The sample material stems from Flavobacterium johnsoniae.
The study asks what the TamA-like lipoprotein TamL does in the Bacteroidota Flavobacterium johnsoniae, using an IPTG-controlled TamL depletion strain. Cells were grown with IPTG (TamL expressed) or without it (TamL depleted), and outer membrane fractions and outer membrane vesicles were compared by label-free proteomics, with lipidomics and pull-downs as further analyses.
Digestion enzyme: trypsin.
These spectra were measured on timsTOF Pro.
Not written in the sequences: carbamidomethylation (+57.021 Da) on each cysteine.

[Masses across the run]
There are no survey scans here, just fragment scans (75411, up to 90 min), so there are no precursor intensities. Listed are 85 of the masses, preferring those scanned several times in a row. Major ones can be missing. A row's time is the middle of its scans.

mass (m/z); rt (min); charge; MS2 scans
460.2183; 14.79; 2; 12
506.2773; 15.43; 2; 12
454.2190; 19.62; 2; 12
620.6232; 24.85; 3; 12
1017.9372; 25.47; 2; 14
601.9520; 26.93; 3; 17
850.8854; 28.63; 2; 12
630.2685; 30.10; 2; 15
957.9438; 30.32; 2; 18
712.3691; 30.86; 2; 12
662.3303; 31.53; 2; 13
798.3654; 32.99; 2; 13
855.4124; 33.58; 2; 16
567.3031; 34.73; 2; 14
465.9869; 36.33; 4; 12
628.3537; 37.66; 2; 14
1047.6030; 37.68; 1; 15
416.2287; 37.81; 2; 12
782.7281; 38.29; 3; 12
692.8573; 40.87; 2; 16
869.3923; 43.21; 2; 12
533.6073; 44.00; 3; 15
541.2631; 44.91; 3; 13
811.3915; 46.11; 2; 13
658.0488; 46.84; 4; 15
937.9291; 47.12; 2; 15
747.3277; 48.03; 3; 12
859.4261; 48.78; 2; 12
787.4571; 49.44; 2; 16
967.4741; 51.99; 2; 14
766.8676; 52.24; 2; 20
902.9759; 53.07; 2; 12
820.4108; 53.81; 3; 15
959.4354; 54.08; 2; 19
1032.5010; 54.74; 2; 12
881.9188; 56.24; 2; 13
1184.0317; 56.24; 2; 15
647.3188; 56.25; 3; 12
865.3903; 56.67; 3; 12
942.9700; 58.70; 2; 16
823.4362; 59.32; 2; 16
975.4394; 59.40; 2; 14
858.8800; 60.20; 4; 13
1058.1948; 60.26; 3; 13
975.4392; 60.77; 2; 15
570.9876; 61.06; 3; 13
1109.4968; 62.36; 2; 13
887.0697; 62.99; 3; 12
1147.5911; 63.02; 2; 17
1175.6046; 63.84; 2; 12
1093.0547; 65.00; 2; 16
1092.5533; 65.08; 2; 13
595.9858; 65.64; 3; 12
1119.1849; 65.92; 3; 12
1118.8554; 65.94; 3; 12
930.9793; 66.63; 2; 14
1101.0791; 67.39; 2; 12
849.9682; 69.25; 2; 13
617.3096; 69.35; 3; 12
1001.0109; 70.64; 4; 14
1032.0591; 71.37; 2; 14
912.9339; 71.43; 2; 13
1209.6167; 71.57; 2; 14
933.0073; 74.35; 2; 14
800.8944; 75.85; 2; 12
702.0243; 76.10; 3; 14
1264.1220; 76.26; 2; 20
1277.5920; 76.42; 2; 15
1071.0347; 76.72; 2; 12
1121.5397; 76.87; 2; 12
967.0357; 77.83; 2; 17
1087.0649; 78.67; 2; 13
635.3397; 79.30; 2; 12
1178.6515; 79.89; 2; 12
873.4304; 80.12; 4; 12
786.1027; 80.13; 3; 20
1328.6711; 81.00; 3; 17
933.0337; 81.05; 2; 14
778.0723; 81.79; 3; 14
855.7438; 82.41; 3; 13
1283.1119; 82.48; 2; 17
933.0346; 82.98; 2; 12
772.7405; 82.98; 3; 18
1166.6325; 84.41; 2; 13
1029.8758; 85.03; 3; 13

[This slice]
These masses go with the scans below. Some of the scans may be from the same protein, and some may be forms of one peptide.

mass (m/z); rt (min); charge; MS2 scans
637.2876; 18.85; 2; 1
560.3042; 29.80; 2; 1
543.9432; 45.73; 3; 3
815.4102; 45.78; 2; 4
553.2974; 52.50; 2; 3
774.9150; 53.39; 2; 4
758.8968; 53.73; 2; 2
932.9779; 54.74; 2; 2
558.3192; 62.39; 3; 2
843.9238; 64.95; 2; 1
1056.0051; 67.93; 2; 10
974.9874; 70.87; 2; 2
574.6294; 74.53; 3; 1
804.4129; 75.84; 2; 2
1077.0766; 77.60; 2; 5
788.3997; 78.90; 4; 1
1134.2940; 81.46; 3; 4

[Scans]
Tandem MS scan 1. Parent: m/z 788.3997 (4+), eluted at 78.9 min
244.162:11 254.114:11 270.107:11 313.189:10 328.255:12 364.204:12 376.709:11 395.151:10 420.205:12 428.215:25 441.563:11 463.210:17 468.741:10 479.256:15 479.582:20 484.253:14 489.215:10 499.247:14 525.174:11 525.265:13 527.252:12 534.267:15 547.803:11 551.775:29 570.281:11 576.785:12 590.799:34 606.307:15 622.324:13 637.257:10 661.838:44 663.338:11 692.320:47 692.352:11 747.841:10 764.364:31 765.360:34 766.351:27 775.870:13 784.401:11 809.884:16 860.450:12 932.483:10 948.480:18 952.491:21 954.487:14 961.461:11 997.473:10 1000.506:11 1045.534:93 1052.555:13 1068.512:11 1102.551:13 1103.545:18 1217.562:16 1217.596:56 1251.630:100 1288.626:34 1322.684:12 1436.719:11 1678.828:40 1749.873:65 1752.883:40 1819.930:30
Ions assigned: 270.107 [int DGP], 313.189 [int QAI], 376.709 [b7^2], 428.215 [int QAEV], 463.210 [y4], 551.775 [y11^2], 590.799 [b11^2], 661.838 [b13^2], 692.352 [y14-H2O^2], 764.364 [y7], 948.480 [y9], 952.491 [b9], 1045.534 [y10], 1102.551 [y11], 1217.596 [y12], 1251.630 [b12], 1288.626 [y13], 1322.684 [b13], 1436.719 [b29-NH3^2], 1678.828 [b16], 1749.873 [b17]
Top hit: IAGRPEQAEVEAAIDQAIADGPALAMVNSDK 0.90

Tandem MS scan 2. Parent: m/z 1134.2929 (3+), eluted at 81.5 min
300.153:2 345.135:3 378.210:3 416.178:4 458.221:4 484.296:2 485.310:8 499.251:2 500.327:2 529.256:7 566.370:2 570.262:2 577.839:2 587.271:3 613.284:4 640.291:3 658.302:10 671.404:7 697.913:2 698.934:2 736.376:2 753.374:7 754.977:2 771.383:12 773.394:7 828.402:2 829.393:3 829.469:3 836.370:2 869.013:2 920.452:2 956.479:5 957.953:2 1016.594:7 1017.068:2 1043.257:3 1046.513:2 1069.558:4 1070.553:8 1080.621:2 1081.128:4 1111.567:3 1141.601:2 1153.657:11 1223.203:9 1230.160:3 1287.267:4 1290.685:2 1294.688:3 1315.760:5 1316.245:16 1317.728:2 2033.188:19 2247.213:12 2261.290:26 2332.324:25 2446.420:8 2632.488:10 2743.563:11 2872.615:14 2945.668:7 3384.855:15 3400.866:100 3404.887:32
Ions assigned: 300.153 [int DAL], 345.135 [b4], 458.221 [b5], 485.310 [y4], 529.256 [b6], 640.291 [b7-H2O], 658.302 [b7], 671.404 [y6], 697.913 [y13^2], 753.374 [b8-H2O], 771.383 [b8], 828.402 [b9], 829.469 [y8], 956.479 [b10], 1016.594 [y19^2], 1043.257 [y30^3], 1069.558 [b11], 1080.621 [y20^2], 1081.128 [y20^2 M+1], 1153.657 [y11], 1223.203 [y23^2], 1230.160 [b24^2], 1315.760 [y25^2], 2261.290 [y21], 2332.324 [y22], 2743.563 [y26], 2872.615 [y27], 3400.866 [p]
Top hit: TGDALAELGQLATQPEANIIKLPNISASVPQLK 0.99

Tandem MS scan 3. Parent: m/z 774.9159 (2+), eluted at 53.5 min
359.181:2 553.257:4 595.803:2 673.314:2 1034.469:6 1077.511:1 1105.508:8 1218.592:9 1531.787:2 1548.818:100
Ions assigned: 359.181 [b3], 553.257 [b10^2], 1034.469 [b9], 1077.511 [a10], 1105.508 [b10], 1218.592 [b11], 1548.818 [p]
Top hit: AMRPSETFNAIIAK 0.90

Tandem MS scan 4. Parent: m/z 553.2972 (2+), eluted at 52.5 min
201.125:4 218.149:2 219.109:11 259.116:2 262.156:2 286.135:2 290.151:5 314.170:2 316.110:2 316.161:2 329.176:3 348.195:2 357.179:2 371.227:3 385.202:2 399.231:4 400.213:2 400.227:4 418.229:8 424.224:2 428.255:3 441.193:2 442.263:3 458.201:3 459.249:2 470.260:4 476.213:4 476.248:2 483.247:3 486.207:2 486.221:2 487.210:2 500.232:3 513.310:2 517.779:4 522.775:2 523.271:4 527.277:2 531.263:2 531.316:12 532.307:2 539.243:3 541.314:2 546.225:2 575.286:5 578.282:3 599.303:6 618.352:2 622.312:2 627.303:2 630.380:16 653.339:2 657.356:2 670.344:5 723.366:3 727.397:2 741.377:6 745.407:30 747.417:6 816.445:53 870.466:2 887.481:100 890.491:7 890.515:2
Ions assigned: 201.125 [y2-NH3], 218.149 [y2], 262.156 [a3], 290.151 [b3], 314.170 [int IAE], 357.179 [int AADV], 400.213 [y4-H2O], 418.229 [y4], 458.201 [b5-H2O], 476.213 [b5], 517.779 [y10^2], 531.316 [y5], 575.286 [b6], 630.380 [y6], 727.397 [y7-H2O], 745.407 [y7], 816.445 [y8], 887.481 [y9]
Top hit: AFAADVIAEAK 0.99

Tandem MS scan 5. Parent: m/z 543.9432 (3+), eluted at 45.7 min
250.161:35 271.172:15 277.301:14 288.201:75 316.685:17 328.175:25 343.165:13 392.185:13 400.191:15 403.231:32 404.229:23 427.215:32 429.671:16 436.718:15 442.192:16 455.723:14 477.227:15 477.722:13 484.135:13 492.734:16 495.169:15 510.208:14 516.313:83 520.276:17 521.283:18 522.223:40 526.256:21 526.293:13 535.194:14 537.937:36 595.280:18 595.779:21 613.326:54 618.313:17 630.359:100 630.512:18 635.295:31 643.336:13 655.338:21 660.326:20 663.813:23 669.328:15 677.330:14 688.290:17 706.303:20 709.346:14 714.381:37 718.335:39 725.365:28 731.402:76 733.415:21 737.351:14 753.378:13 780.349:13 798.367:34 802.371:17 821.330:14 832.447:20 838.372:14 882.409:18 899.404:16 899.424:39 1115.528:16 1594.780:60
Ions assigned: 271.172 [y2-NH3], 288.201 [y2], 403.231 [y3], 495.169 [int DYDT], 516.313 [y4], 520.276 [b4], 537.937 [p-H2O^3], 613.326 [y5-NH3], 630.359 [y5], 677.330 [y11^2], 714.381 [y6-NH3], 725.365 [y12-NH3^2], 731.402 [y6], 780.349 [b6-H2O], 798.367 [b6], 832.447 [y7], 899.424 [b7]
Top hit: YLKDYDTTNLDIR 0.99

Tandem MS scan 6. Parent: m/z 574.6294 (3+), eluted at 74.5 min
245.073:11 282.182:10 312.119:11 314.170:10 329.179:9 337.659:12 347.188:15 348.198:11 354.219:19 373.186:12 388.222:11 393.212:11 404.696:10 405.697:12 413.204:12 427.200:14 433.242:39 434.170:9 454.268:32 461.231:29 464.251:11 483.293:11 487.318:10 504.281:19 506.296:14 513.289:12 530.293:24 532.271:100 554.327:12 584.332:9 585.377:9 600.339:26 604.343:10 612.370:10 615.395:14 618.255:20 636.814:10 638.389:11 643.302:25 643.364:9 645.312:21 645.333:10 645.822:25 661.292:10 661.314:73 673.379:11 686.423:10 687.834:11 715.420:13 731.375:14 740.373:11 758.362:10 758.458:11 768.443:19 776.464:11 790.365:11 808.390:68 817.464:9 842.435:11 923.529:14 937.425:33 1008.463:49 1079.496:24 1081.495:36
Ions assigned: 282.182 [int PIA], 329.179 [y3-H2O], 347.188 [y3], 404.696 [y7^2], 433.242 [b4], 461.231 [y4], 530.293 [b5], 532.271 [y5], 636.814 [y12-NH3^2], 643.302 [y6-H2O], 645.312 [y12^2], 661.314 [y6], 790.365 [y7-H2O], 808.390 [y7], 937.425 [y8], 1008.463 [y9], 1079.496 [y10]
Top hit: AIFTPIAAEFEANEAK 0.99

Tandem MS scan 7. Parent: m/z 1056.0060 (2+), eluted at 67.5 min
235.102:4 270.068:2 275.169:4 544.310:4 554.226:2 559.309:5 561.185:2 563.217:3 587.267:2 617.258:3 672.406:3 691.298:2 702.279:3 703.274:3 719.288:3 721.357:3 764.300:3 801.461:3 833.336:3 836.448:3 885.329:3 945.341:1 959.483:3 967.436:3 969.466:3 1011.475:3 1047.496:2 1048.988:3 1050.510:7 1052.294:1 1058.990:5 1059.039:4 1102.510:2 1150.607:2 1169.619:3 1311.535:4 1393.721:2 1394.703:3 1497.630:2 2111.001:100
Ions assigned: 275.169 [y2], 554.226 [b6-H2O], 559.309 [y5], 672.406 [y6], 691.298 [a7], 702.279 [b7-NH3], 719.288 [b7], 833.336 [b9], 945.341 [b10-NH3], 1047.496 [p-NH3^2], 1311.535 [b13]
Top hit: LGDNN(deam)GFGGEVSYQLGLNQK 0.55 or LGDNNGFGGEVSYQ(deam)LGLNQK 0.10 or LGDN(deam)NGFGGEVSYQLGLNQK 0.10

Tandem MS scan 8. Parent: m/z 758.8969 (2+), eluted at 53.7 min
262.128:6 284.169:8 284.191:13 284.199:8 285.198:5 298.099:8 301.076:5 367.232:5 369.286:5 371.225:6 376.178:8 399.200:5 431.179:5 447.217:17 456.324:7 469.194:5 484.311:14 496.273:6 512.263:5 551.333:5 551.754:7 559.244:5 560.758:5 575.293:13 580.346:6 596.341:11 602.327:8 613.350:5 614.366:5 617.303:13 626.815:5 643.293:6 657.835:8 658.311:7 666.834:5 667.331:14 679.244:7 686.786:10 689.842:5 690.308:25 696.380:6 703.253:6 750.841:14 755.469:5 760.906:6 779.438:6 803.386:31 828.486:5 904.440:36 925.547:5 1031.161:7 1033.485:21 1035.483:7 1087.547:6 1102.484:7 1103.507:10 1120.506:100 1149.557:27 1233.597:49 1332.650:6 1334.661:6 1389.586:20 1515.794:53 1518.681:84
Ions assigned: 284.199 [b3], 376.178 [y3], 447.217 [y4], 484.311 [b5], 551.754 [y10-H2O^2], 560.758 [y10^2], 613.350 [b6], 617.303 [y11^2], 657.835 [y12-H2O^2], 658.311 [y12-NH3^2], 666.834 [y12^2], 690.308 [y6], 696.380 [b7-H2O], 803.386 [y7], 904.440 [y8], 1033.485 [y9], 1102.484 [y10-H2O], 1103.507 [y10-NH3], 1120.506 [y10], 1233.597 [y11], 1332.650 [y12]
Top hit: AIVLSETLDQANDK 0.99

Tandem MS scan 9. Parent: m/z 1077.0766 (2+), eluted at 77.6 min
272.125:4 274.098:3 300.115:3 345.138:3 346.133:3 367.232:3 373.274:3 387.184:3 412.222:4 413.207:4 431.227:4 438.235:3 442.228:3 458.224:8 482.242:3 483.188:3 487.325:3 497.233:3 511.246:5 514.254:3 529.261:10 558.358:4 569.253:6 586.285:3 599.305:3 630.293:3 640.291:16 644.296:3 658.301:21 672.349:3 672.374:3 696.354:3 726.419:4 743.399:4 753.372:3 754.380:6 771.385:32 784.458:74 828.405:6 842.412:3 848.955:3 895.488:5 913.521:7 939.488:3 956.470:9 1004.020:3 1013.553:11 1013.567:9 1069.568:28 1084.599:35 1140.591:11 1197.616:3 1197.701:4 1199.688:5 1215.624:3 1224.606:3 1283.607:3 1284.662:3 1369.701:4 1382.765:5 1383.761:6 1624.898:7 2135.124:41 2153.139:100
Against scan 2, the neutral mass is about 1247.72 Da lighter. Shared peaks include scan 2's b4, b5, b6, b7, b8, b9, b10 and b11. Shifted by that mass: scan 2's y21 to 1013.567 (y9 here), y22 to 1084.599 (y10 here), y27 to 1624.898 (y15 here).
Ions assigned: 274.098 [b3], 345.138 [b4], 373.274 [y3], 458.224 [b5], 487.325 [y4], 511.246 [b6-H2O], 529.261 [b6], 558.358 [y5], 640.291 [b7-H2O], 658.301 [b7], 753.372 [b8-H2O], 771.385 [b8], 784.458 [y7], 828.405 [b9], 895.488 [y8-NH3], 956.470 [b10], 1013.567 [y9], 1069.568 [b11], 1084.599 [y10], 1140.591 [b12], 1197.701 [y11], 1224.606 [b13-NH3], 1369.701 [b14], 1382.765 [y13], 1383.761 [y13 M+1], 1624.898 [y15], 2153.139 [p]
Top hit: TGDALAELGQLATQPEANIIK 0.99

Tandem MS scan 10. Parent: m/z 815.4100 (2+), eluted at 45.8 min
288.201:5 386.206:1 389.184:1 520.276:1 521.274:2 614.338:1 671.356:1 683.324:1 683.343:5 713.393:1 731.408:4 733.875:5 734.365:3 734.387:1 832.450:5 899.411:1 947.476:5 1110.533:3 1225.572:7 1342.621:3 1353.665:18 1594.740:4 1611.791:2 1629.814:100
The same neutral mass as scan 5, at another charge and at about the same time. Shared peaks include scan 5's b4, b7, y2, y6 and y7.
Ions assigned: 288.201 [y2], 386.206 [y3-NH3], 520.276 [b4], 683.343 [b5], 713.393 [y6-H2O], 731.408 [y6], 733.875 [y12^2], 832.450 [y7], 899.411 [b7], 947.476 [y8], 1110.533 [y9], 1225.572 [y10], 1342.621 [b11], 1353.665 [y11], 1629.814 [p]
Top hit: YLKDYDTTNLDIR 0.99

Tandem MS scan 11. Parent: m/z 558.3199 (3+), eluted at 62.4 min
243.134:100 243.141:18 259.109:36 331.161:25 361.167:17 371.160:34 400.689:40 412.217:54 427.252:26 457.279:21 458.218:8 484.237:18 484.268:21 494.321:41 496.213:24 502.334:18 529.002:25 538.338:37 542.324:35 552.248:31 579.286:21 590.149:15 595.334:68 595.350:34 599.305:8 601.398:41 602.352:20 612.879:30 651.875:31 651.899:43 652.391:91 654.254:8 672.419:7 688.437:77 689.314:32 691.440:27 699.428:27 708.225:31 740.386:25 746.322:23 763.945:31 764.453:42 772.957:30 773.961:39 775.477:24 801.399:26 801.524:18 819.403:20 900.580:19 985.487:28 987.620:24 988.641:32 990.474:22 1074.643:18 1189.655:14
Ions assigned: 484.268 [b5], 494.321 [y9^2], 502.334 [y4], 595.350 [y11^2], 599.305 [b6], 601.398 [y5], 651.875 [y12^2], 688.437 [y6], 699.428 [y13-H2O^2], 763.945 [y14-H2O^2], 764.453 [y14-H2O^2 M+1], 772.957 [y14^2], 801.524 [y7], 900.580 [y8], 987.620 [y9], 1074.643 [y10], 1189.655 [y11]
Top hit: AGEIIDSSVLSVNKLK 0.99

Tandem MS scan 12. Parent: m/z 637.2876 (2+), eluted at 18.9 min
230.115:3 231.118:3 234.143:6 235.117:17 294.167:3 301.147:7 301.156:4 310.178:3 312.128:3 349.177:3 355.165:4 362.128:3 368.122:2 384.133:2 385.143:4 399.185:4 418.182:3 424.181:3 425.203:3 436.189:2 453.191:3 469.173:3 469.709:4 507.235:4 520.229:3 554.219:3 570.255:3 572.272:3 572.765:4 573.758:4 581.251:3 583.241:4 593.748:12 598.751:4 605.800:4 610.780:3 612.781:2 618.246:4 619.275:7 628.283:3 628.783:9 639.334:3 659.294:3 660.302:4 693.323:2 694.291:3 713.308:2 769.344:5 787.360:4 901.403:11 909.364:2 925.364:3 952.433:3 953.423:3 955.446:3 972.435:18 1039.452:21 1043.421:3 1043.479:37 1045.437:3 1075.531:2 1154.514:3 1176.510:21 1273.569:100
Ions assigned: 234.143 [y2], 235.117 [b2], 349.177 [y3], 453.191 [b4], 507.235 [y5], 520.229 [y10^2], 581.251 [b6], 628.283 [p-H2O^2], 628.783 [p-NH3^2], 693.323 [y6], 952.433 [y9], 1039.452 [y10], 1176.510 [y11], 1273.569 [p]
Top hit: PHSMGAWSADSK 0.99

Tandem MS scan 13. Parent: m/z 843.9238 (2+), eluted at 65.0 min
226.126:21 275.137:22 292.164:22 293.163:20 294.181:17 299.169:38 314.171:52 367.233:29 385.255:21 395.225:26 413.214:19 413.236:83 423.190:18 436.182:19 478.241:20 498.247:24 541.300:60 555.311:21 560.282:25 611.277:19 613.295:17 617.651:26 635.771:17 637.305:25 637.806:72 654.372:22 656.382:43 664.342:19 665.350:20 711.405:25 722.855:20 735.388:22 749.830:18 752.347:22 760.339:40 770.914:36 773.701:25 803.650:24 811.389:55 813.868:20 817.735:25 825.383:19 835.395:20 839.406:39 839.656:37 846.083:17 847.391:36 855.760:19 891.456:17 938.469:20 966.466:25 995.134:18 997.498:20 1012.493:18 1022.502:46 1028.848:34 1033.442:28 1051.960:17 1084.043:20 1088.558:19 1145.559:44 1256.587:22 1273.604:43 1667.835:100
Ions assigned: 299.169 [int AVQ], 314.171 [b3], 395.225 [b4-H2O], 413.236 [b4], 498.247 [y4], 541.300 [b5], 613.295 [y5], 637.305 [y11^2], 637.806 [y11^2 M+1], 654.372 [b6], 711.405 [b7], 760.339 [y6], 847.391 [y7], 1145.559 [y10], 1256.587 [y11-NH3], 1273.604 [y11]
Top hit: ELAVQIGQSFDTYSK isolated at M+1 0.90

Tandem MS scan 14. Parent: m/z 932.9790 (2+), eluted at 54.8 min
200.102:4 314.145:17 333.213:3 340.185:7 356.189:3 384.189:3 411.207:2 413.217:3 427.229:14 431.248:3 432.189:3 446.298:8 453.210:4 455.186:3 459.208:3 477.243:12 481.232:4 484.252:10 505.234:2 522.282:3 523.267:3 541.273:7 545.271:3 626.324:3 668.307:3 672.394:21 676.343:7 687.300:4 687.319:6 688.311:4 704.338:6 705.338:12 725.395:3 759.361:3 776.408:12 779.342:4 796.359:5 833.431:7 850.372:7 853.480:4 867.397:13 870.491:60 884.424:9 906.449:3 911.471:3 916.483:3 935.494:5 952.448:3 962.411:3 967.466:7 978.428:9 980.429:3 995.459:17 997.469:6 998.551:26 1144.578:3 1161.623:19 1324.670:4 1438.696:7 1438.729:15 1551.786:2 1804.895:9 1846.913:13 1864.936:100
Ions assigned: 200.102 [b2], 314.145 [b3], 333.213 [y3], 340.185 [int PEL], 413.217 [int QNIG], 427.229 [b4], 446.298 [y4], 484.252 [b5], 523.267 [b6-H2O], 541.273 [b6], 672.394 [y6], 676.343 [a7], 687.319 [b7-NH3], 704.338 [b7], 776.408 [y14^2], 833.431 [y15^2], 850.372 [b8-NH3], 853.480 [y8-NH3], 867.397 [b8], 870.491 [y8], 967.466 [a9], 978.428 [b9-NH3], 995.459 [b9], 998.551 [y9], 1144.578 [y10-NH3], 1161.623 [y10], 1324.670 [y11], 1438.729 [y13], 1551.786 [y14], 1864.936 [p]
Top hit: AQNIGGYYQPTPELVSK 0.99

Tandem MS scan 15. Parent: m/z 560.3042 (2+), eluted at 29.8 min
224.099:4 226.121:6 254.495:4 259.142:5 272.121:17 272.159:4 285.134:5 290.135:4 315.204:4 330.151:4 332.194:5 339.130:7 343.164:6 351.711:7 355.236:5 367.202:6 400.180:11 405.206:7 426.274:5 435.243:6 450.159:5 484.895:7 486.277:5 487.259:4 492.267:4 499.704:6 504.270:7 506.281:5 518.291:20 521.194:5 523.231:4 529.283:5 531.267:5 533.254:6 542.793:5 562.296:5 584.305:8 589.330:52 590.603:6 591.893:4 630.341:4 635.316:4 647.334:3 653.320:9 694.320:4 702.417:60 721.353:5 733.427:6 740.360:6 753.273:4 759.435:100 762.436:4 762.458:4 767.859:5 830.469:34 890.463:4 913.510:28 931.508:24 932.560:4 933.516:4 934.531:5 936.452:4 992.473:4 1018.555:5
Ions assigned: 259.142 [y2-NH3], 272.121 [b3-H2O], 290.135 [b3], 343.164 [b4-H2O], 351.711 [y6^2], 355.236 [int GIAI], 400.180 [b5-H2O], 405.206 [y3], 518.291 [y4], 584.305 [b7-H2O], 589.330 [y5], 702.417 [y6], 759.435 [y7], 830.469 [y8], 913.510 [y9-H2O], 931.508 [y9], 1018.555 [y10]
Top hit: TSTAGIAIETR 0.99

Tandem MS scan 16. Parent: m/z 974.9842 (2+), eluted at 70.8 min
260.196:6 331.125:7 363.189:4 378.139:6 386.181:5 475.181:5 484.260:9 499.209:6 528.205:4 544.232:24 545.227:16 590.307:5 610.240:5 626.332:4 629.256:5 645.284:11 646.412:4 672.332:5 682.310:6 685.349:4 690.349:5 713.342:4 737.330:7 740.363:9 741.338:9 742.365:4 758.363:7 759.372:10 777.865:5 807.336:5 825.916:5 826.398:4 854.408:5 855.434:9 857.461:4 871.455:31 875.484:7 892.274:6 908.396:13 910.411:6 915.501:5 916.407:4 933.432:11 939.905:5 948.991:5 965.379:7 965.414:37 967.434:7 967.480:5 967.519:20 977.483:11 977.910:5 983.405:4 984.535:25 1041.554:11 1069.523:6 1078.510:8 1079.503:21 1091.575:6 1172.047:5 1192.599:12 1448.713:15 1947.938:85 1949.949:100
Ions assigned: 331.125 [b3], 363.189 [y3], 544.232 [b5], 645.284 [b6], 682.310 [y6], 740.363 [b7-H2O], 741.338 [b7-NH3], 758.363 [b7], 854.408 [b8-NH3], 871.455 [b8], 908.396 [y8], 965.414 [y9], 967.519 [b9-NH3], 984.535 [b9], 1041.554 [b10], 1078.510 [y10]
Top hit: SNENVTLLIGPEGDFSEK 0.99

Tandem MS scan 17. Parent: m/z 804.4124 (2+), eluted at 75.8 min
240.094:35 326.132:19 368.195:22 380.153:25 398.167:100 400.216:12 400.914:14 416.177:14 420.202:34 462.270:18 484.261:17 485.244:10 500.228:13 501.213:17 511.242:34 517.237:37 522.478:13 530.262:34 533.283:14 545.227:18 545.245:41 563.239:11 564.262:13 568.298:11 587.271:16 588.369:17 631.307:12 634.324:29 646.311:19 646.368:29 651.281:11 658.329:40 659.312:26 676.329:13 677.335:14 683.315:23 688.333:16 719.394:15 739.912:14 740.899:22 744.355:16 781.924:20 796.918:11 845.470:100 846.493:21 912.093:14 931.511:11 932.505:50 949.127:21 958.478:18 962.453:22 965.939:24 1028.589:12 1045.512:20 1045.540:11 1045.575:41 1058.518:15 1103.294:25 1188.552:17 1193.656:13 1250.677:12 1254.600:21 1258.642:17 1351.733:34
Ions assigned: 240.094 [b2-H2O], 398.167 [b4-H2O], 400.216 [int LSQA], 416.177 [b4], 420.202 [y3], 533.283 [y4], 545.227 [b5-H2O], 563.239 [b5], 646.368 [y5], 658.329 [b6-H2O], 659.312 [b6-NH3], 676.329 [b6], 845.470 [y7], 932.505 [y8], 962.453 [b9], 1045.575 [y9], 1058.518 [b10-NH3]
Top hit: EQTGFLSQALLNMR 0.99

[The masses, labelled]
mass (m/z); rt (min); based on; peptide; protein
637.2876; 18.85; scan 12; PHSMGAWSADSK; Isocitrate dehydrogenase [NADP] (A5FHV4)
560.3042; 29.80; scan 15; TSTAGIAIETR; Isocitrate dehydrogenase [NADP] (A5FHV4)
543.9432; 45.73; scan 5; YLKDYDTTNLDIR; Isocitrate dehydrogenase [NADP] (A5FHV4)
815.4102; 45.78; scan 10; YLKDYDTTNLDIR; Isocitrate dehydrogenase [NADP] (A5FHV4)
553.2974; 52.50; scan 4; AFAADVIAEAK; Isocitrate dehydrogenase [NADP] (A5FHV4)
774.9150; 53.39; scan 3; AMRPSETFNAIIAK; Isocitrate dehydrogenase [NADP] (A5FHV4)
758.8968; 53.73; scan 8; AIVLSETLDQANDK; Isocitrate dehydrogenase [NADP] (A5FHV4)
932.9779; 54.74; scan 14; AQNIGGYYQPTPELVSK; Isocitrate dehydrogenase [NADP] (A5FHV4)
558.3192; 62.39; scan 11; AGEIIDSSVLSVNKLK; Isocitrate dehydrogenase [NADP] (A5FHV4)
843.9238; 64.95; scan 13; ELAVQIGQSFDTYSK isolated at M+1; DEAD-box ATP-dependent RNA helicase RhpA (A5FB52)
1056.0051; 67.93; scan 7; LGDNN(deam)GFGGEVSYQLGLNQK (uncertain); Outer membrane protein beta-barrel domain-containing protein (A0A1M5ICY0), if the peptide is right
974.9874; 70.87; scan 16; SNENVTLLIGPEGDFSEK; Ribosomal RNA small subunit methyltransferase E (A5FB28)
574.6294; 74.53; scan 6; AIFTPIAAEFEANEAK; Isocitrate dehydrogenase [NADP] (A5FHV4)
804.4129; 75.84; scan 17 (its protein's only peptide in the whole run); EQTGFLSQALLNMR; recR (rests on one peptide)
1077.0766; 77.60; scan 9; TGDALAELGQLATQPEANIIK; Isocitrate dehydrogenase [NADP] (A5FHV4)
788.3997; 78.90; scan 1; IAGRPEQAEVEAAIDQAIADGPALAMVNSDK; Isocitrate dehydrogenase [NADP] (A5FHV4)
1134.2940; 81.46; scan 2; TGDALAELGQLATQPEANIIKLPNISASVPQLK; Isocitrate dehydrogenase [NADP] (A5FHV4)

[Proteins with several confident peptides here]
- Scans 1, 2, 3, 4, 5, 6, 8, 9, 10, 11, 12, 14 and 15: 12 peptides of Isocitrate dehydrogenase [NADP] (Fjoh_2181, A5FHV4). These scans cover residues 31-41, 63-95, 160-171, 219-245, 305-335, 504-516, 625-638, 681-696 and 708-738 of its 740 residues.